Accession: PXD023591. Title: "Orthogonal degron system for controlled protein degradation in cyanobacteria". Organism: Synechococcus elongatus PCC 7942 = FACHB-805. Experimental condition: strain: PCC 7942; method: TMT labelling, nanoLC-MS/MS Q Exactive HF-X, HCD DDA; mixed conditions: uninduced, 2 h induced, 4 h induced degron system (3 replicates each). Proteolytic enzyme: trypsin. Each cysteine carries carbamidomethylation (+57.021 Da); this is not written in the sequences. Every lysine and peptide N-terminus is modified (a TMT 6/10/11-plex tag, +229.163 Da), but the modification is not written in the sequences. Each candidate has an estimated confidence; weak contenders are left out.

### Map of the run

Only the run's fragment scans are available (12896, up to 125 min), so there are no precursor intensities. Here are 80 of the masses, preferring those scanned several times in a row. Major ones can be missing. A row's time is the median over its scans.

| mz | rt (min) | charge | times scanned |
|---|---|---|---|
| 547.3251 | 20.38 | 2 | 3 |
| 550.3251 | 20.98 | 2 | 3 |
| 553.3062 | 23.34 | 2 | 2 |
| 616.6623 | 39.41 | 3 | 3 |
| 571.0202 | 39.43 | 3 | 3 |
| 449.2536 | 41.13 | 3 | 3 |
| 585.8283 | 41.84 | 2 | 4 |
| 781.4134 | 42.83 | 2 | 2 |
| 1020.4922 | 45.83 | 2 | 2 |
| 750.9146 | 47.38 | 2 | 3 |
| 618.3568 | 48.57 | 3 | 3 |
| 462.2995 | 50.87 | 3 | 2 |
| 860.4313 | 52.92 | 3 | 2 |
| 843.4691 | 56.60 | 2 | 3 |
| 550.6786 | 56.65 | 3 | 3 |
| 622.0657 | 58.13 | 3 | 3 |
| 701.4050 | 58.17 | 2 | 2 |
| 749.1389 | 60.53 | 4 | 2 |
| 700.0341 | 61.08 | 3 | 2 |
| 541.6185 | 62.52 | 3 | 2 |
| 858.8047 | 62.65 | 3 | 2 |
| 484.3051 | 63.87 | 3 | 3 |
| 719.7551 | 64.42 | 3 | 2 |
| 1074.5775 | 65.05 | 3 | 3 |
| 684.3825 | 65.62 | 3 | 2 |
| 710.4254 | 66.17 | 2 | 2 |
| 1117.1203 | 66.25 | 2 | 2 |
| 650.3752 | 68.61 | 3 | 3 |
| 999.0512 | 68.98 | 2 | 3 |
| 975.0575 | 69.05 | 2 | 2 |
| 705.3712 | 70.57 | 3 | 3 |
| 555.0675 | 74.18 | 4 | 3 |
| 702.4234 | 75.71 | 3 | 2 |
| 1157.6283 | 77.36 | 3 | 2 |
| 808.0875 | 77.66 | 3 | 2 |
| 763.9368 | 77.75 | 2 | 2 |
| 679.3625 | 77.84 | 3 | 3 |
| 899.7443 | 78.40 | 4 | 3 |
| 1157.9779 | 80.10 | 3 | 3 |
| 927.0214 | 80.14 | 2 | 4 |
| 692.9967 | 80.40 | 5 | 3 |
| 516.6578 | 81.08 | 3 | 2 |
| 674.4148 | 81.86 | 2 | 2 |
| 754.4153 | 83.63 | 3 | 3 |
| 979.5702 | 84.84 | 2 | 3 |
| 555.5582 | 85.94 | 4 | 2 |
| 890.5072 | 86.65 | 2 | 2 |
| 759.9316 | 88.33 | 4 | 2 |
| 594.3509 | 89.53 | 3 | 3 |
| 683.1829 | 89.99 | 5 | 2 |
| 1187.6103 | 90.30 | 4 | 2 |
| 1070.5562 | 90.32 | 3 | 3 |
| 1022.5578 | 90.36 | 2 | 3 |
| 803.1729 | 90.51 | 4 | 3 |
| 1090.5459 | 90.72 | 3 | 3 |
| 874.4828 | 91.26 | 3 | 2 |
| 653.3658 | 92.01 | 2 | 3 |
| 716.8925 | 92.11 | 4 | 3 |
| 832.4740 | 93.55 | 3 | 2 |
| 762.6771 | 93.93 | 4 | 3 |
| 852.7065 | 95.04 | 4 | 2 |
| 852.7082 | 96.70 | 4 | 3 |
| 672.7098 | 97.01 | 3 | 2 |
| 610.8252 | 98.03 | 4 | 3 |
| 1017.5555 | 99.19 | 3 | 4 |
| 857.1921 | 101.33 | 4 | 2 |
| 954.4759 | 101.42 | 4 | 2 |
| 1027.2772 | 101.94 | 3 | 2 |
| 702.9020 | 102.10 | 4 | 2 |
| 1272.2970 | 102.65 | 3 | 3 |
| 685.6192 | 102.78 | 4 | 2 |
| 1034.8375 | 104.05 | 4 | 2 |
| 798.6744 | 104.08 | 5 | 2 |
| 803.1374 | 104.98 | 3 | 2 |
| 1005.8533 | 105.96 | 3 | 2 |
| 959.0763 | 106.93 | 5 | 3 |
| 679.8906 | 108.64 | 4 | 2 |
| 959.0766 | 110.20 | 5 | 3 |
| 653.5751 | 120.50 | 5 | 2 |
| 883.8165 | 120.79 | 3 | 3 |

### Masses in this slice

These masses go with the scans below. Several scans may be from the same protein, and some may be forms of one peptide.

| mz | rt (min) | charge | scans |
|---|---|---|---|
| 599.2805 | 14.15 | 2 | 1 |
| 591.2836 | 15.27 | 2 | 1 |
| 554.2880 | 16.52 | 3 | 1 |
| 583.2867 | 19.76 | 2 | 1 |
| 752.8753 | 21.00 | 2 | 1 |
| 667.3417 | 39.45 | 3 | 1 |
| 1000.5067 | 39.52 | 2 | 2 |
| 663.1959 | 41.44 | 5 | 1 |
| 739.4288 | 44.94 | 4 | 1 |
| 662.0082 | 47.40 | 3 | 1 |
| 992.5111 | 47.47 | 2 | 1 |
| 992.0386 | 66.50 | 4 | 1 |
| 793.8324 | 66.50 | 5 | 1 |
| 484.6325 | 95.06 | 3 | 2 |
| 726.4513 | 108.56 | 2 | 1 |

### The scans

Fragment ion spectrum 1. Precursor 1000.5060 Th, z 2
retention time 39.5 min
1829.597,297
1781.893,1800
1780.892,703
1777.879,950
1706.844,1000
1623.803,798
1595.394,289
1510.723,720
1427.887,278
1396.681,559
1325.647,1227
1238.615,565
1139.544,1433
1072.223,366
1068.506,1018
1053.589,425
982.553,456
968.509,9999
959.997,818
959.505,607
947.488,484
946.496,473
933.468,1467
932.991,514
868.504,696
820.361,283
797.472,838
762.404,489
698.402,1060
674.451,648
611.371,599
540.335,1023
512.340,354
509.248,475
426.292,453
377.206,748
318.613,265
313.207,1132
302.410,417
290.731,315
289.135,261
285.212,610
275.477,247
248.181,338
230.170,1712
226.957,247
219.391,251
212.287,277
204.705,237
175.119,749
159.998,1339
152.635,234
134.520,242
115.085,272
Leading candidate: M(+15.99)LNASVAGGAATTTYGNR
Estimated confidence: 99%
From: Ferredoxin--NADP reductase (Synpcc7942_0978, Q31PL1)
Labelled peaks: 175.119 -> y1, 230.170 -> tag ion, 377.206 -> b1, 426.292 -> b2-CH4SO, 509.248 -> y4, 540.335 -> b3-CH4SO, 611.371 -> b4-CH4SO, 698.402 -> b5-CH4SO, 762.404 -> b5, 797.472 -> b6-CH4SO, 868.504 -> b7-CH4SO, 968.509 -> precursor-CH4SO++, 982.553 -> b9-CH4SO, 1053.589 -> b10-CH4SO, 1068.506 -> y11, 1139.544 -> y12, 1238.615 -> y13, 1325.647 -> y14, 1396.681 -> y15, 1510.723 -> y16, 1623.803 -> y17

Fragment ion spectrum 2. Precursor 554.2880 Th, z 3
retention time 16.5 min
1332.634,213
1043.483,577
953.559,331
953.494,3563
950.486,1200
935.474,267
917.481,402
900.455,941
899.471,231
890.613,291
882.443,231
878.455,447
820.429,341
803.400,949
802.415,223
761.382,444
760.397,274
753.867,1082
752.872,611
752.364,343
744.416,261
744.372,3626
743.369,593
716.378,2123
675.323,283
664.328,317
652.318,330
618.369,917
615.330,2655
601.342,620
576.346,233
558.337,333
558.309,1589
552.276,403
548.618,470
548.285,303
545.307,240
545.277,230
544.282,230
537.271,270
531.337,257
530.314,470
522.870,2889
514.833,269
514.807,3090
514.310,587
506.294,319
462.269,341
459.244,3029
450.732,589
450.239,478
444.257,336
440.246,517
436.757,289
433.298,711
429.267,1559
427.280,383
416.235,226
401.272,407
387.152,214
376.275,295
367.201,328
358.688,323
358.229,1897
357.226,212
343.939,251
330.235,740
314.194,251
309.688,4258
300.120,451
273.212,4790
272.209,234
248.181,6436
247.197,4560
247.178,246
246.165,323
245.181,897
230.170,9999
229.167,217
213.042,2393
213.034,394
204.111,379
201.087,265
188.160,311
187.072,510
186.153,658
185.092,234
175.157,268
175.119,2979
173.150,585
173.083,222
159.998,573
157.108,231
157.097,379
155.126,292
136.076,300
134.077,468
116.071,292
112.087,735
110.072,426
Leading candidate: QAEGEPSDSSIRR
Estimated confidence: 99%
From: Ferredoxin--NADP reductase (Synpcc7942_0978, Q31PL1)
Labelled peaks: 112.087 -> imm. R-NH3, 157.108 -> y1-H2O, 175.119 -> y1, 230.170 -> tag ion, 300.120 -> int PSD, 309.688 -> y5++, 314.194 -> y2-NH3, 330.235 -> a1, 357.226 -> int SIR, 358.229 -> b1, 358.688 -> y6-NH3++, 367.201 -> y6++, 387.152 -> int AEGE, 401.272 -> a2, 427.280 -> y3-NH3, 429.267 -> b2, 444.257 -> int SSIR, 450.239 -> y8-H2O++, 450.732 -> y8-NH3++, 459.244 -> y8++, 514.310 -> y4-NH3, 530.314 -> a3, 531.337 -> y4, 548.285 -> precursor-H2O+++, 548.618 -> precursor-H2O+++ M+1, 552.276 -> y10++, 558.309 -> b3, 601.342 -> y5-NH3, 615.330 -> b4, 618.369 -> y5, 652.318 -> y12++, 716.378 -> a5, 744.372 -> b5, 802.415 -> y7-H2O, 803.400 -> y7-NH3, 820.429 -> y7, 899.471 -> y8-H2O, 900.455 -> y8-NH3, 917.481 -> y8, 1043.483 -> b8

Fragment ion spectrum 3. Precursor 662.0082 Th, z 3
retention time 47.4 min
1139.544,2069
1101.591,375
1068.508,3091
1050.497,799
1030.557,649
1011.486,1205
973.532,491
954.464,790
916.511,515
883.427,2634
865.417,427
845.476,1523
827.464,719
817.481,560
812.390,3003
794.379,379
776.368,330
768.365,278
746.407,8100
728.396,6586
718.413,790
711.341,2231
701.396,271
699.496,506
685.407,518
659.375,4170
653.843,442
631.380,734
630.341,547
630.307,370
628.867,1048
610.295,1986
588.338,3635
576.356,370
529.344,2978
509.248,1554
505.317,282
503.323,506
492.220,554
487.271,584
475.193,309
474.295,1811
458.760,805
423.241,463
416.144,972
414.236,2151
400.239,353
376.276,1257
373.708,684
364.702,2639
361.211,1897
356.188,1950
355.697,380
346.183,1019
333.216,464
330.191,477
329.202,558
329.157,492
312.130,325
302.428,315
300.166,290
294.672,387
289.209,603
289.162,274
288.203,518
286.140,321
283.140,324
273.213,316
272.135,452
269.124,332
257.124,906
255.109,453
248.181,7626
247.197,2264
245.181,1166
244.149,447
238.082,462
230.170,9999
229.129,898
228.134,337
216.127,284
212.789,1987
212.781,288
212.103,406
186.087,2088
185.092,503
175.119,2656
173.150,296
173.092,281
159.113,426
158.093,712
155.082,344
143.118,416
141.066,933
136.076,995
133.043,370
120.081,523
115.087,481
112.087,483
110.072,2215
Against scan 1, the neutral mass is about 15.99 Da lighter. The peaks in common include scan 1's y1, y4, y11 and y12. Shifted by that mass: scan 1's b1 to 361.211, b5 to 746.407.
Leading candidate: MLNASVAGGAATTTYGNR
Estimated confidence: 99%
From: Ferredoxin--NADP reductase (Synpcc7942_0978, Q31PL1)
Labelled peaks: 112.087 -> imm. R-NH3, 136.076 -> imm. Y, 155.082 -> int AT-H2O, 158.093 -> y1-NH3, 173.092 -> int AT, 175.119 -> y1, 186.087 -> int NA, 228.134 -> int LN, 230.170 -> tag ion, 257.124 -> int AGGA, 272.135 -> y2-NH3, 289.162 -> y2, 329.157 -> y3-NH3, 333.216 -> a1, 346.183 -> y3, 361.211 -> b1, 474.295 -> b2, 492.220 -> y4-NH3, 509.248 -> y4, 588.338 -> b3, 610.295 -> y5, 631.380 -> a4, 659.375 -> b4, 711.341 -> y6, 718.413 -> a5, 728.396 -> b5-H2O, 746.407 -> b5, 794.379 -> y7-H2O, 812.390 -> y7, 817.481 -> a6, 827.464 -> b6-H2O, 845.476 -> b6, 865.417 -> y8-H2O, 883.427 -> y8, 916.511 -> b7, 954.464 -> y9, 973.532 -> b8, 1011.486 -> y10, 1030.557 -> b9, 1050.497 -> y11-H2O, 1068.508 -> y11, 1101.591 -> b10, 1139.544 -> y12

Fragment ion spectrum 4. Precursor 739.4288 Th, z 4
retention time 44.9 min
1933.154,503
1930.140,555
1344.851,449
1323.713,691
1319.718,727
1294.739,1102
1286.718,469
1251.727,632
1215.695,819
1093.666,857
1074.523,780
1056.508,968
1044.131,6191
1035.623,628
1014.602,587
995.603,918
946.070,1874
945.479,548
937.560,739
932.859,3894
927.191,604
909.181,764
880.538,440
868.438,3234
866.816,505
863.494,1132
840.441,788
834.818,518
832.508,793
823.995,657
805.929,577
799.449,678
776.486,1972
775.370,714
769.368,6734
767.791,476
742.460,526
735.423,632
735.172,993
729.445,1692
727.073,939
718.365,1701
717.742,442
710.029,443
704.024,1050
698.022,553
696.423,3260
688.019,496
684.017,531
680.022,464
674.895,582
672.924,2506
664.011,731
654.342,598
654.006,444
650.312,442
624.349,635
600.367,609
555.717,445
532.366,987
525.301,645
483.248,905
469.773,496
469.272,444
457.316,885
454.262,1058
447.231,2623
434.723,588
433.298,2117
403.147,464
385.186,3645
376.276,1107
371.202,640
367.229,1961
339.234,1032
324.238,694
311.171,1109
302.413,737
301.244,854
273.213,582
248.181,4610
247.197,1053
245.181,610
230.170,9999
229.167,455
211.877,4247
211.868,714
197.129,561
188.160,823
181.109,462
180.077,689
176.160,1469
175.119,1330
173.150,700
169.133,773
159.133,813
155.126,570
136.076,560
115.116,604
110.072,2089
Leading candidate: HSAEDVPVNIYRPNKPFVGK
Estimated confidence: 99%
From: Ferredoxin--NADP reductase (Synpcc7942_0978, Q31PL1)
Labelled peaks: 110.072 -> imm. H, 136.076 -> imm. Y, 169.133 -> int VP-CO, 197.129 -> int VP, 230.170 -> tag ion, 311.171 -> int PVN, 339.234 -> a1, 367.229 -> b1, 376.276 -> y1, 385.186 -> b5++, 403.147 -> int SAED, 433.298 -> y2, 434.723 -> b6++, 454.262 -> b2, 483.248 -> b7++, 525.301 -> b3, 532.366 -> y3, 654.342 -> b4, 672.924 -> y8++, 696.423 -> y14+++, 727.073 -> b15+++, 729.445 -> y15+++, 735.172 -> precursor-NH3++++, 735.423 -> precursor-NH3++++ M+1, 742.460 -> y9-NH3++, 767.791 -> y16+++, 769.368 -> b5, 776.486 -> y5, 805.929 -> b12++, 823.995 -> y10-NH3++, 832.508 -> y10++, 840.441 -> a6, 863.494 -> y19+++, 868.438 -> b6, 880.538 -> y11-NH3++, 937.560 -> y12-NH3++, 946.070 -> y12++, 995.603 -> y13++, 1035.623 -> y14-NH3++, 1044.131 -> y14++, 1093.666 -> y15++, 1215.695 -> y17++, 1294.739 -> y19++, 1344.851 -> y8

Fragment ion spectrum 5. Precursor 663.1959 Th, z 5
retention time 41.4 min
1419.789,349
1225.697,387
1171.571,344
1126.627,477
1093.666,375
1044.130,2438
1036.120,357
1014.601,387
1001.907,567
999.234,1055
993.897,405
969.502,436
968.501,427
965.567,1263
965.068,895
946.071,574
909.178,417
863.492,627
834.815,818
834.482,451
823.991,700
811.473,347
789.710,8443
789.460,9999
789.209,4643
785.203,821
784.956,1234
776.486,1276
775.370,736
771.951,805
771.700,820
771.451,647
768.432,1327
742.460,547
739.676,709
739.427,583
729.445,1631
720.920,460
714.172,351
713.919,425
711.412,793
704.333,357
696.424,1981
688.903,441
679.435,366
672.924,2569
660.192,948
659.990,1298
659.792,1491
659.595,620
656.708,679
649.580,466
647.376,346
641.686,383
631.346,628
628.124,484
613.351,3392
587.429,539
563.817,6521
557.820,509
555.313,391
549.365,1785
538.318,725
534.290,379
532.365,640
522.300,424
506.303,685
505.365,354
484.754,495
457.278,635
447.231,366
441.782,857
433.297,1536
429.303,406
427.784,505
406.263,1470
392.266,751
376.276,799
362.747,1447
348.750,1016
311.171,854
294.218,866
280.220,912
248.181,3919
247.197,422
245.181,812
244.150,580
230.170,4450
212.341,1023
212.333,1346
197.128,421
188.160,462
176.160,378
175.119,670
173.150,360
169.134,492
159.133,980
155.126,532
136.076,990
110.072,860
Against scan 4, the neutral mass is about 357.26 Da heavier. The peaks in common include scan 4's y5, y8++, y12++, y14++, y14+++, y15++, y15+++ and y19+++. Moved by the same mass, divided by the ion's charge: scan 4's b5 to 1126.627 (b6 here), b5++ to 563.817 (b6++ here), b6 to 1225.697 (b7 here), b6++ to 613.351 (b7++ here).
Leading candidate: KHSAEDVPVNIYRPNKPFVGK
Estimated confidence: 99%
From: Ferredoxin--NADP reductase (Synpcc7942_0978, Q31PL1)
Labelled peaks: 110.072 -> imm. H, 136.076 -> imm. Y, 230.170 -> tag ion, 294.218 -> b1++, 311.171 -> int PVN, 362.747 -> b2++, 376.276 -> y1, 406.263 -> b3++, 433.297 -> y2, 441.782 -> b4++, 506.303 -> b5++, 532.365 -> y3, 563.817 -> b6++, 587.429 -> b1, 613.351 -> b7++, 656.708 -> b13+++, 659.595 -> precursor-H2O^5, 659.792 -> precursor-NH3^5, 659.990 -> precursor-NH3^5 M+1, 660.192 -> precursor-NH3^5 M+2, 672.924 -> y8++, 679.435 -> y4, 696.424 -> y14+++, 711.412 -> b9++, 729.445 -> y15+++, 742.460 -> y9-NH3++, 768.432 -> b10++, 776.486 -> y5, 823.991 -> y10-NH3++, 834.482 -> y18+++, 834.815 -> y18+++ M+1, 863.492 -> y19+++, 909.178 -> y20+++, 946.071 -> y12++, 1044.130 -> y14++, 1093.666 -> y15++, 1126.627 -> b6, 1225.697 -> b7

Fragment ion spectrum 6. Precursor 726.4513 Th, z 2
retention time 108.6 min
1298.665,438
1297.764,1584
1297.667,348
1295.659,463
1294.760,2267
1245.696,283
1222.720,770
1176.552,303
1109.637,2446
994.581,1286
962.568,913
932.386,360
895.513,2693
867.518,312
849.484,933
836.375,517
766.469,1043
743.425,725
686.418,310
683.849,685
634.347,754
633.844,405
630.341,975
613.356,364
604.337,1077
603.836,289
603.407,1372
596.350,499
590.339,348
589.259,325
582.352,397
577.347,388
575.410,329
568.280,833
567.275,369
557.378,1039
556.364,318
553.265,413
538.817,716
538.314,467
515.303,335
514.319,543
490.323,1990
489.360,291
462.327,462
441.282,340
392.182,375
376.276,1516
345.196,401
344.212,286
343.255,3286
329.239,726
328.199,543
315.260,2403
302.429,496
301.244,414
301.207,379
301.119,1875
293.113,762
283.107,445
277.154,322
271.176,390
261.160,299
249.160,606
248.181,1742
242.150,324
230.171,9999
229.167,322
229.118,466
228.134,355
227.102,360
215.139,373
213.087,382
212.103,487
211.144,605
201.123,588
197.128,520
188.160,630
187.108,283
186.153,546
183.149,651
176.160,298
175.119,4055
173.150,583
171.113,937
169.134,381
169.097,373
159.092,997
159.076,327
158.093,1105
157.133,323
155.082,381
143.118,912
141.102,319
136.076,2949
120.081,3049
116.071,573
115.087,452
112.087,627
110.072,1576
Leading candidate: LFIYEVIGLR
Estimated confidence: 90%
From: Ferredoxin--NADP reductase (Synpcc7942_0978, Q31PL1)
Labelled peaks: 112.087 -> imm. R-NH3, 120.081 -> imm. F, 136.076 -> imm. Y, 158.093 -> y1-NH3, 175.119 -> y1, 230.171 -> tag ion, 271.176 -> y2-NH3, 315.260 -> a1, 328.199 -> y3-NH3, 343.255 -> b1, 392.182 -> int YEV, 441.282 -> y4-NH3, 462.327 -> a2, 490.323 -> b2, 553.265 -> int FIYE, 557.378 -> y5, 575.410 -> a3, 603.407 -> b3, 686.418 -> y6, 766.469 -> b4, 849.484 -> y7, 867.518 -> a5, 895.513 -> b5, 962.568 -> y8, 994.581 -> b6, 1109.637 -> y9

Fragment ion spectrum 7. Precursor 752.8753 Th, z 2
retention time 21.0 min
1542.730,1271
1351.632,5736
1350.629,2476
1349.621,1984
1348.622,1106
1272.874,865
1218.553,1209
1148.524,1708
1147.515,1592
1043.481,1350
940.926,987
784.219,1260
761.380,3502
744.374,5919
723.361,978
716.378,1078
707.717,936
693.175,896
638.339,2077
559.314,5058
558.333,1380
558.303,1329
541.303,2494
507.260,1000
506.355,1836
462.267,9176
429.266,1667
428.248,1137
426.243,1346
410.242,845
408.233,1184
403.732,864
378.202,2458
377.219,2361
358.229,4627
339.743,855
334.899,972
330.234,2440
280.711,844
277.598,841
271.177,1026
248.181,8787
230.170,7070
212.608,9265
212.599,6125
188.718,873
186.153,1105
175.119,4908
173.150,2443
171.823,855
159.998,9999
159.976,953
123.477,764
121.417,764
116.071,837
Against scan 2, the neutral mass is about 156.11 Da lighter. Shared peaks include scan 2's b1, b2, b3, b5, b8 and y1. Shifted by that mass: scan 2's y5 to 462.267 (y4 here), y8 to 761.380 (y7 here).
Leading candidate: QAEGEPSDSSIR
Estimated confidence: 99%
From: Ferredoxin--NADP reductase (Synpcc7942_0978, Q31PL1)
Labelled peaks: 175.119 -> y1, 230.170 -> tag ion, 271.177 -> y2-NH3, 330.234 -> a1, 358.229 -> b1, 429.266 -> b2, 462.267 -> y4, 558.303 -> b3, 716.378 -> a5, 744.374 -> b5, 761.380 -> y7, 1043.481 -> b8, 1147.515 -> y11, 1148.524 -> y11 M+1

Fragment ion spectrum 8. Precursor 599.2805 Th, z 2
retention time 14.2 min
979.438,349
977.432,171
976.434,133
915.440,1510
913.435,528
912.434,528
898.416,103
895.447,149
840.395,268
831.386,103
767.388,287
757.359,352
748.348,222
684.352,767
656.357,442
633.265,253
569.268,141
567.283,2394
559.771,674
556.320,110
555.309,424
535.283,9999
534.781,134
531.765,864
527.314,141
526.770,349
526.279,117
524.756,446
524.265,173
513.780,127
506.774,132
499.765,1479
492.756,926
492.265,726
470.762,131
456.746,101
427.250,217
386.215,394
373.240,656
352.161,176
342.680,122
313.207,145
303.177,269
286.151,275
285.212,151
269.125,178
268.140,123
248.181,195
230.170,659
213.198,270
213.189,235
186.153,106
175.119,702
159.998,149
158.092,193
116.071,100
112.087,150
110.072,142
Leading candidate: M(+15.99)NQEM(+15.99)QR
Estimated confidence: 90%
From: Ferredoxin--NADP reductase (Synpcc7942_0978, Q31PL1)
Labelled peaks: 112.087 -> imm. R-NH3, 158.092 -> y1-NH3, 175.119 -> y1, 230.170 -> tag ion, 286.151 -> y2-NH3, 303.177 -> y2, 386.215 -> y3-CH4SO, 427.250 -> b2-CH4SO, 555.309 -> b3-CH4SO, 567.283 -> precursor-CH4SO++, 684.352 -> b4-CH4SO, 748.348 -> b4, 757.359 -> y6-CH4SO, 831.386 -> b5-CH4SO

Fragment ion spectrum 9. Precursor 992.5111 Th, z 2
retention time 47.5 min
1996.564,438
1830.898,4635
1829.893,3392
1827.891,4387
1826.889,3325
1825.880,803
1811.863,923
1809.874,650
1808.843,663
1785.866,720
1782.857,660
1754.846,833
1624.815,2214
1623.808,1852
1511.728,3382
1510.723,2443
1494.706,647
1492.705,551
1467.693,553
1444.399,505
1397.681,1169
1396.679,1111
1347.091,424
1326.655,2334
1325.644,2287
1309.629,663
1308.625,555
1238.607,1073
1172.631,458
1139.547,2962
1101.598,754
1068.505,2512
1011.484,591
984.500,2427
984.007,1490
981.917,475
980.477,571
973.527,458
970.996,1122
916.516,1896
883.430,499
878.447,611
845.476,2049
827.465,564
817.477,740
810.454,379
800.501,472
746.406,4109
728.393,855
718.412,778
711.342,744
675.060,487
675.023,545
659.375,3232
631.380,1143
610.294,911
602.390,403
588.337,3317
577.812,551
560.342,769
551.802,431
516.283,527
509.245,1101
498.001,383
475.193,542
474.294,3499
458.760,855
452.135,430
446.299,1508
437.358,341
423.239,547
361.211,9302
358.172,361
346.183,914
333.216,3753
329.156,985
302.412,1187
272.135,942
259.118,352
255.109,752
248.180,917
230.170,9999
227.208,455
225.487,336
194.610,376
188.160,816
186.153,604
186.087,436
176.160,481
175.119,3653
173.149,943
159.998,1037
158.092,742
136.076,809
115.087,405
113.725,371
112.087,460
The same neutral mass as scan 3, at another charge and at about the same time. Recurring here: that scan's y3, y4, y5, y6, y8, y10, y11 and y12.
Leading candidate: MLNASVAGGAATTTYGNR
Estimated confidence: 99%
From: Ferredoxin--NADP reductase (Synpcc7942_0978, Q31PL1)
Labelled peaks: 112.087 -> imm. R-NH3, 136.076 -> imm. Y, 158.092 -> y1-NH3, 175.119 -> y1, 186.087 -> int NA, 230.170 -> tag ion, 272.135 -> y2-NH3, 329.156 -> y3-NH3, 333.216 -> a1, 346.183 -> y3, 361.211 -> b1, 446.299 -> a2, 474.294 -> b2, 509.245 -> y4, 560.342 -> a3, 588.337 -> b3, 610.294 -> y5, 631.380 -> a4, 659.375 -> b4, 711.342 -> y6, 718.412 -> a5, 728.393 -> b5-H2O, 746.406 -> b5, 817.477 -> a6, 827.465 -> b6-H2O, 845.476 -> b6, 883.430 -> y8, 916.516 -> b7, 973.527 -> b8, 1011.484 -> y10, 1068.505 -> y11, 1101.598 -> b10, 1139.547 -> y12, 1172.631 -> b11, 1238.607 -> y13, 1308.625 -> y14-NH3, 1309.629 -> y14-NH3 M+1, 1325.644 -> y14, 1326.655 -> y14 M+1, 1396.679 -> y15, 1397.681 -> y15 M+1, 1492.705 -> y16-H2O, 1510.723 -> y16, 1511.728 -> y16 M+1, 1623.808 -> y17, 1624.815 -> y17 M+1

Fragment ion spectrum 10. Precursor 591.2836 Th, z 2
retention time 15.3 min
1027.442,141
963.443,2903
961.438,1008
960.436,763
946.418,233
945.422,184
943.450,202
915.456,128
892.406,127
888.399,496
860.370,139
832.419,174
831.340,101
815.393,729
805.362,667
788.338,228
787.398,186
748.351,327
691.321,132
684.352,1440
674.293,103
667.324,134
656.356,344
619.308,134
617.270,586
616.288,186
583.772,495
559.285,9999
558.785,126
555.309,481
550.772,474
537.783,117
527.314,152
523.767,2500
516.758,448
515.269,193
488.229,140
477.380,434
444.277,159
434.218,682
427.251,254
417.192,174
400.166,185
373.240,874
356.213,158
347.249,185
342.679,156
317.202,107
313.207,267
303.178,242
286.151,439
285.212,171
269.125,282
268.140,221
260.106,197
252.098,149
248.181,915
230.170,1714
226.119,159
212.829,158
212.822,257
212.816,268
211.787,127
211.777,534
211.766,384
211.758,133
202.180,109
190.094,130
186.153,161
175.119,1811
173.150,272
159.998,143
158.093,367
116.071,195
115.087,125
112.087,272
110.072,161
Relative to scan 8, this peptide measures about 15.99 Da lighter. Recurring here: that scan's b4, y1 and y2.
Leading candidate: M(+15.99)NQEMQR
Estimated confidence: 90%
From: Ferredoxin--NADP reductase (Synpcc7942_0978, Q31PL1)
Labelled peaks: 112.087 -> imm. R-NH3, 158.093 -> y1-NH3, 175.119 -> y1, 230.170 -> tag ion, 286.151 -> y2-NH3, 303.178 -> y2, 417.192 -> y3-NH3, 427.251 -> b2-CH4SO, 434.218 -> y3, 555.309 -> b3-CH4SO, 559.285 -> precursor-CH4SO++, 619.308 -> b3, 674.293 -> y5-NH3, 684.352 -> b4-CH4SO, 691.321 -> y5, 748.351 -> b4, 788.338 -> y6-NH3, 805.362 -> y6, 815.393 -> b5-CH4SO, 943.450 -> b6-CH4SO

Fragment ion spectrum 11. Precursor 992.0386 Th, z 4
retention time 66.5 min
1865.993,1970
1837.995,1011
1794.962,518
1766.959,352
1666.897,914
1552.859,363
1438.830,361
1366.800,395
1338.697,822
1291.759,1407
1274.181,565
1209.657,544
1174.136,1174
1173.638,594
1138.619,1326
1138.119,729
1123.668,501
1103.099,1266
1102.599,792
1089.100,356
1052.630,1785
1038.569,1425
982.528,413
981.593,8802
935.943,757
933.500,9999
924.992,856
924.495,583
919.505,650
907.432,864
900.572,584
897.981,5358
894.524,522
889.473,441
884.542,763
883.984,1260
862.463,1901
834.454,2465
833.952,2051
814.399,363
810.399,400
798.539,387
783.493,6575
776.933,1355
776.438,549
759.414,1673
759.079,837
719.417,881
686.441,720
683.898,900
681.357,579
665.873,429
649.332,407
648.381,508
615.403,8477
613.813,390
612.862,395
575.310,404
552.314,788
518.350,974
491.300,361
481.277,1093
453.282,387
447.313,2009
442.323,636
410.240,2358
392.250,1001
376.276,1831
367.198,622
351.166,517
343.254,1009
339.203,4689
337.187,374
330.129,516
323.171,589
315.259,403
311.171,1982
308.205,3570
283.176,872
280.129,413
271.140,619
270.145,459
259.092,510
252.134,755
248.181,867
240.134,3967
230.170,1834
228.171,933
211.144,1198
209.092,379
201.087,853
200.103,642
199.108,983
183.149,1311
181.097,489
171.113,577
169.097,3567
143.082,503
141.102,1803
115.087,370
Leading candidate: IVSIRPAEEAAANNGAAPLQAAAEEPAAAPTPAPAAK
Estimated confidence: 99%
From: Ferredoxin--NADP reductase (Synpcc7942_0978, Q31PL1)
Labelled peaks: 200.103 -> int GAA, 230.170 -> tag ion, 240.134 -> int AAP, 252.134 -> int APT-H2O, 270.145 -> int APT, 271.140 -> int QAA, 308.205 -> y4++, 311.171 -> int PAAA, 315.259 -> a1, 330.129 -> int AEE, 337.187 -> int PAPA, 339.203 -> int PLQ, 343.254 -> b1, 367.198 -> int APTP, 376.276 -> y1, 392.250 -> y6++, 410.240 -> int APLQ, 442.323 -> b2, 447.313 -> y2, 481.277 -> int PLQAA, 491.300 -> y8++, 518.350 -> y3, 552.314 -> int PLQAAA, 612.862 -> b9++, 615.403 -> y4, 648.381 -> b10++, 683.898 -> b11++, 686.441 -> y5, 719.417 -> b12++, 776.438 -> b13++, 783.493 -> y6, 798.539 -> b5, 884.542 -> y7, 924.495 -> b17-NH3++, 924.992 -> b17-NH3++ M+1, 981.593 -> y8, 1052.630 -> y9, 1123.668 -> y10, 1291.759 -> y12, 1366.800 -> b11

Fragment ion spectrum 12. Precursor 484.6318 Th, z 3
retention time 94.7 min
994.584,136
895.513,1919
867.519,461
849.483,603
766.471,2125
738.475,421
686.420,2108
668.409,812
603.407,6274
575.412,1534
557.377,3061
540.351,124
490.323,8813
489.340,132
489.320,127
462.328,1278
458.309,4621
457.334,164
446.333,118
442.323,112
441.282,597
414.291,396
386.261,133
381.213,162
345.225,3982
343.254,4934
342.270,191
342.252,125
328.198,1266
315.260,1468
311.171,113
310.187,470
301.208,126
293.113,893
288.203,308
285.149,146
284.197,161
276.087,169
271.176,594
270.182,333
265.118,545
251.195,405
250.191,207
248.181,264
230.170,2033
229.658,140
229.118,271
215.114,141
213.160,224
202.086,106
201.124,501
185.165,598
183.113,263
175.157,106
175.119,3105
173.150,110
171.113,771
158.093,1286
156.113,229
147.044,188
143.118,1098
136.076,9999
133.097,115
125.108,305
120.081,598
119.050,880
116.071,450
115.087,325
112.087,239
The same neutral mass as scan 6, in a different charge state, but 14 min earlier. The peaks in common include that scan's b3, b4, b5, b6, y1, y5, y6 and y7.
Leading candidate: LFIYEVIGLR
Estimated confidence: 99%
From: Ferredoxin--NADP reductase (Synpcc7942_0978, Q31PL1)
Labelled peaks: 112.087 -> imm. R-NH3, 120.081 -> imm. F, 136.076 -> imm. Y, 143.118 -> int IG-CO, 158.093 -> y1-NH3, 171.113 -> int IG, 175.119 -> y1, 185.165 -> int VI-CO, 201.124 -> int EV-CO, 213.160 -> int VI, 229.118 -> int EV, 229.658 -> y4++, 230.170 -> tag ion, 265.118 -> int YE-CO, 270.182 -> int VIG, 271.176 -> y2-NH3, 284.197 -> int IGL, 288.203 -> y2, 293.113 -> int YE, 315.260 -> a1, 328.198 -> y3-NH3, 343.254 -> b1, 345.225 -> y3, 441.282 -> y4-NH3, 458.309 -> y4, 462.328 -> a2, 490.323 -> b2, 540.351 -> y5-NH3, 557.377 -> y5, 575.412 -> a3, 603.407 -> b3, 668.409 -> y6-H2O, 686.420 -> y6, 738.475 -> a4, 766.471 -> b4, 849.483 -> y7, 867.519 -> a5, 895.513 -> b5, 994.584 -> b6

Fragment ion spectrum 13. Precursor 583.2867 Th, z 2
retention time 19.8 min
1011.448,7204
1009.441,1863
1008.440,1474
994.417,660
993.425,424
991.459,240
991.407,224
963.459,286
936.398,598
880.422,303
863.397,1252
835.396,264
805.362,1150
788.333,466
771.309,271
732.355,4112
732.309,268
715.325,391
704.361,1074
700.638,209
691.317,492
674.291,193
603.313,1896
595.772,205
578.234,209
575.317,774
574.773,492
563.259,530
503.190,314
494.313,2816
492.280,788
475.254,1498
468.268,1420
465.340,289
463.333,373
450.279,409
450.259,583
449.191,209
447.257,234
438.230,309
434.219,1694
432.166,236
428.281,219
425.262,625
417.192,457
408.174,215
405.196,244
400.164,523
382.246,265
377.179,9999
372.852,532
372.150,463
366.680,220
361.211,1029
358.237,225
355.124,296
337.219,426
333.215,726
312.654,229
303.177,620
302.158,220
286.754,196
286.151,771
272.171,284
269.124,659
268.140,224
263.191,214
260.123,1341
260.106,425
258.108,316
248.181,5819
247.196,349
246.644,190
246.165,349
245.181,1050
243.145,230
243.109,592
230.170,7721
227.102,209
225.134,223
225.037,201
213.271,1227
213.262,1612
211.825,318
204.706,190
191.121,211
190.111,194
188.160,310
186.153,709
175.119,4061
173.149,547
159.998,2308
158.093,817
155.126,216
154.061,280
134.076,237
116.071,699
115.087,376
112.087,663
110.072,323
Relative to scan 10, the neutral mass is about 15.99 Da lighter. Recurring here: that scan's y1, y2, y3, y5 and y6. Moved by the same mass: scan 10's b3 to 603.313, b4 to 732.355.
Leading candidate: MNQEMQR
Estimated confidence: 99%
From: Ferredoxin--NADP reductase (Synpcc7942_0978, Q31PL1)
Labelled peaks: 112.087 -> imm. R-NH3, 158.093 -> y1-NH3, 175.119 -> y1, 230.170 -> tag ion, 286.151 -> y2-NH3, 303.177 -> y2, 333.215 -> a1, 361.211 -> b1, 372.150 -> int NQE, 417.192 -> y3-NH3, 434.219 -> y3, 447.257 -> a2, 475.254 -> b2, 503.190 -> int NQEM, 563.259 -> y4, 574.773 -> precursor-NH3++, 575.317 -> a3, 603.313 -> b3, 674.291 -> y5-NH3, 691.317 -> y5, 704.361 -> a4, 715.325 -> b4-NH3, 732.355 -> b4, 788.333 -> y6-NH3, 805.362 -> y6, 835.396 -> a5, 863.397 -> b5, 963.459 -> a6, 991.459 -> b6

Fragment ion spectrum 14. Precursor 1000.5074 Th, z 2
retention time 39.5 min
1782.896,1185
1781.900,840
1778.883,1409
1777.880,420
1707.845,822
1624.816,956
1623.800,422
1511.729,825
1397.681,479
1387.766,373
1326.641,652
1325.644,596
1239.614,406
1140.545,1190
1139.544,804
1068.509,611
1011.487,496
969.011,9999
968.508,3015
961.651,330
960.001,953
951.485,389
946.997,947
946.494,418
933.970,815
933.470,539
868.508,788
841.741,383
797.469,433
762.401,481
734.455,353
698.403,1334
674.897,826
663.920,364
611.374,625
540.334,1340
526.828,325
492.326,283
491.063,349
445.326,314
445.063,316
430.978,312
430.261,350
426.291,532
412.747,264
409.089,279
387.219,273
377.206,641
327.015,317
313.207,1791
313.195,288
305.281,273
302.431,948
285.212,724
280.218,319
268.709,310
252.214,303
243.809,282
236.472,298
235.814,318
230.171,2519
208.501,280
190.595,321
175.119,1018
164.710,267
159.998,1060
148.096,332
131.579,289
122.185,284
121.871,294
Same precursor as scan 1 and at about the same time. Shared peaks include scan 1's b1, b5, y1, y11, y12, y14 and y17.
Leading candidate: M(+15.99)LNASVAGGAATTTYGNR
Estimated confidence: 90%
From: Ferredoxin--NADP reductase (Synpcc7942_0978, Q31PL1)
Labelled peaks: 175.119 -> y1, 230.171 -> tag ion, 377.206 -> b1, 426.291 -> b2-CH4SO, 540.334 -> b3-CH4SO, 611.374 -> b4-CH4SO, 698.403 -> b5-CH4SO, 762.401 -> b5, 797.469 -> b6-CH4SO, 868.508 -> b7-CH4SO, 968.508 -> precursor-CH4SO++, 1011.487 -> y10, 1068.509 -> y11, 1139.544 -> y12, 1325.644 -> y14, 1326.641 -> y14 M+1, 1623.800 -> y17

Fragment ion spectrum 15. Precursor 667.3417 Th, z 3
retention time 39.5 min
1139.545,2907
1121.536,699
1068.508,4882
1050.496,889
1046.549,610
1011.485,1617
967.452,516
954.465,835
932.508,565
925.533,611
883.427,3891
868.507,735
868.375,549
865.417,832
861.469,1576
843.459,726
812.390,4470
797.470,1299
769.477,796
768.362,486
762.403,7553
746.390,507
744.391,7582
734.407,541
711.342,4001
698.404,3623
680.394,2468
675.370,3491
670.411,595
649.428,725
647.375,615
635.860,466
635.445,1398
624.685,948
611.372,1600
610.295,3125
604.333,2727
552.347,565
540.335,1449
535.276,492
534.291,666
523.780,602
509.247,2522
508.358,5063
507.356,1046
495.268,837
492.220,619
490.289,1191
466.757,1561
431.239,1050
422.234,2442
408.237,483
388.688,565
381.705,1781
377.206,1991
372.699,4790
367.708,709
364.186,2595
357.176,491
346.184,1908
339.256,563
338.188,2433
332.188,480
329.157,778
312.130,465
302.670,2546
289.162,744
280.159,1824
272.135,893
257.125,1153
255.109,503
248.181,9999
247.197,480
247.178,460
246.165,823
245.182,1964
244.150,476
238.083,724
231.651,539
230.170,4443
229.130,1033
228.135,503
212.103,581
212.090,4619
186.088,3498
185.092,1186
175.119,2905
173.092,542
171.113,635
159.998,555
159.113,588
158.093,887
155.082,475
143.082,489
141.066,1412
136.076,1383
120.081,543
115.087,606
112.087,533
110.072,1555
The same neutral mass as scan 14, at another charge and at about the same time. Recurring here: that scan's b1, b5, y1, y10, y11 and y12.
Leading candidate: M(+15.99)LNASVAGGAATTTYGNR
Estimated confidence: 99%
From: Ferredoxin--NADP reductase (Synpcc7942_0978, Q31PL1)
Labelled peaks: 112.087 -> imm. R-NH3, 115.087 -> int AA-CO, 136.076 -> imm. Y, 143.082 -> int AA, 155.082 -> int AT-H2O, 158.093 -> y1-NH3, 171.113 -> int VA, 173.092 -> int AT, 175.119 -> y1, 186.088 -> int NA, 228.135 -> int LN, 230.170 -> tag ion, 257.125 -> int AGGA, 272.135 -> y2-NH3, 289.162 -> y2, 329.157 -> y3-NH3, 346.184 -> y3, 377.206 -> b1, 490.289 -> b2, 492.220 -> y4-NH3, 509.247 -> y4, 540.335 -> b3-CH4SO, 604.333 -> b3, 610.295 -> y5, 611.372 -> b4-CH4SO, 647.375 -> a4, 675.370 -> b4, 698.404 -> b5-CH4SO, 711.342 -> y6, 734.407 -> a5, 744.391 -> b5-H2O, 762.403 -> b5, 797.470 -> b6-CH4SO, 812.390 -> y7, 843.459 -> b6-H2O, 861.469 -> b6, 865.417 -> y8-H2O, 868.507 -> b7-CH4SO, 883.427 -> y8, 925.533 -> b8-CH4SO, 932.508 -> b7, 954.465 -> y9, 1011.485 -> y10, 1046.549 -> b9, 1050.496 -> y11-H2O, 1068.508 -> y11, 1121.536 -> y12-H2O, 1139.545 -> y12

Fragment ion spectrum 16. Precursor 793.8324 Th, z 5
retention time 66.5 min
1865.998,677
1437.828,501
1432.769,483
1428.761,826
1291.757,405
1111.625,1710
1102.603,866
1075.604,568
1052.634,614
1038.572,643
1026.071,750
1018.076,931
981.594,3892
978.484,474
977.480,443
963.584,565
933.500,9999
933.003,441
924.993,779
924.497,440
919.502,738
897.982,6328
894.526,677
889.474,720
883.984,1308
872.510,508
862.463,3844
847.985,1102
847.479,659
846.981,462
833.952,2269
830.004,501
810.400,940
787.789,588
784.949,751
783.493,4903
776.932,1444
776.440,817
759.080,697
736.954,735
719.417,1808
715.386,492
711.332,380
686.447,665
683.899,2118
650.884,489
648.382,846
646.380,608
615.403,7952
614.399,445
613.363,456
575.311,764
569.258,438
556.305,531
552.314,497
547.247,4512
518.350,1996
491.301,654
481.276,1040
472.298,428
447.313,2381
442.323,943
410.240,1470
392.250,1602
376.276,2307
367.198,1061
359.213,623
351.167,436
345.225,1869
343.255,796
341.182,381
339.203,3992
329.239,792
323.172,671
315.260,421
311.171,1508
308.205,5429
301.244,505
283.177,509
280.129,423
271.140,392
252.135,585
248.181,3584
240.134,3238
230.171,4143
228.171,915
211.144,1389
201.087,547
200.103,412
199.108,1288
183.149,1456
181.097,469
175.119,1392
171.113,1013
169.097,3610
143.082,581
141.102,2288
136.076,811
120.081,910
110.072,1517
Same neutral mass as scan 11, at another charge and at about the same time. Recurring here: scan 11's y4, y4++, y6, y6++, y8, y8++, y9 and y12.
Leading candidate: IVSIRPAEEAAANNGAAPLQAAAEEPAAAPTPAPAAK
Estimated confidence: 90%
From: Ferredoxin--NADP reductase (Synpcc7942_0978, Q31PL1)
Labelled peaks: 200.103 -> int GAA, 230.171 -> tag ion, 240.134 -> int AAP, 271.140 -> int QAA, 308.205 -> y4++, 311.171 -> int PAAA, 315.260 -> a1, 339.203 -> int PLQ, 341.182 -> int AAPT, 343.255 -> b1, 367.198 -> int APTP, 376.276 -> y1, 392.250 -> y6++, 410.240 -> int APLQ, 442.323 -> b2, 447.313 -> y2, 481.276 -> int PLQAA, 491.301 -> y8++, 518.350 -> y3, 552.314 -> int PLQAAA, 569.258 -> int PAEEAA, 615.403 -> y4, 646.380 -> y12++, 648.382 -> b10++, 683.899 -> b11++, 719.417 -> b12++, 776.440 -> b13++, 783.493 -> y6, 924.497 -> b17-NH3++, 924.993 -> b17-NH3++ M+1, 933.003 -> b17++, 963.584 -> y8-H2O, 981.594 -> y8, 1052.634 -> y9, 1291.757 -> y12, 1437.828 -> b12

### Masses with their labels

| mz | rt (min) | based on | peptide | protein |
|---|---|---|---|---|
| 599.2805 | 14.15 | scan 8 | M(+15.99)NQEM(+15.99)QR | Ferredoxin--NADP reductase (Q31PL1) |
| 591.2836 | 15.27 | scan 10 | M(+15.99)NQEMQR | Ferredoxin--NADP reductase (Q31PL1) |
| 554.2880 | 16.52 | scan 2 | QAEGEPSDSSIRR | Ferredoxin--NADP reductase (Q31PL1) |
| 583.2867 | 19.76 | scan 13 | MNQEMQR | Ferredoxin--NADP reductase (Q31PL1) |
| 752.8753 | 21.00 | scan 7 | QAEGEPSDSSIR | Ferredoxin--NADP reductase (Q31PL1) |
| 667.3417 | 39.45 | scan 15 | M(+15.99)LNASVAGGAATTTYGNR | Ferredoxin--NADP reductase (Q31PL1) |
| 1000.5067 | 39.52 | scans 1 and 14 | M(+15.99)LNASVAGGAATTTYGNR | Ferredoxin--NADP reductase (Q31PL1) |
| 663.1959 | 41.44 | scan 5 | KHSAEDVPVNIYRPNKPFVGK | Ferredoxin--NADP reductase (Q31PL1) |
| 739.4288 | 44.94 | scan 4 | HSAEDVPVNIYRPNKPFVGK | Ferredoxin--NADP reductase (Q31PL1) |
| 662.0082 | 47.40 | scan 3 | MLNASVAGGAATTTYGNR | Ferredoxin--NADP reductase (Q31PL1) |
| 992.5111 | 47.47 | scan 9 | MLNASVAGGAATTTYGNR | Ferredoxin--NADP reductase (Q31PL1) |
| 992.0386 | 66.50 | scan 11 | IVSIRPAEEAAANNGAAPLQAAAEEPAAAPTPAPAAK | Ferredoxin--NADP reductase (Q31PL1) |
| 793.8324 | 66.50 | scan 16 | IVSIRPAEEAAANNGAAPLQAAAEEPAAAPTPAPAAK | Ferredoxin--NADP reductase (Q31PL1) |
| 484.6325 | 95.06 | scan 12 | LFIYEVIGLR | Ferredoxin--NADP reductase (Q31PL1) |
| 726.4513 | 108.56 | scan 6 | LFIYEVIGLR | Ferredoxin--NADP reductase (Q31PL1) |

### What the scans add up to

- Scans 1, 2, 3, 4, 5, 6, 7, 8, 9, 10, 11, 12, 13, 14, 15 and 16: 8 peptides of Ferredoxin--NADP reductase (Synpcc7942_0978, Q31PL1). These scans cover residues 1-41, 54-60 and 68-125 of its 403 residues.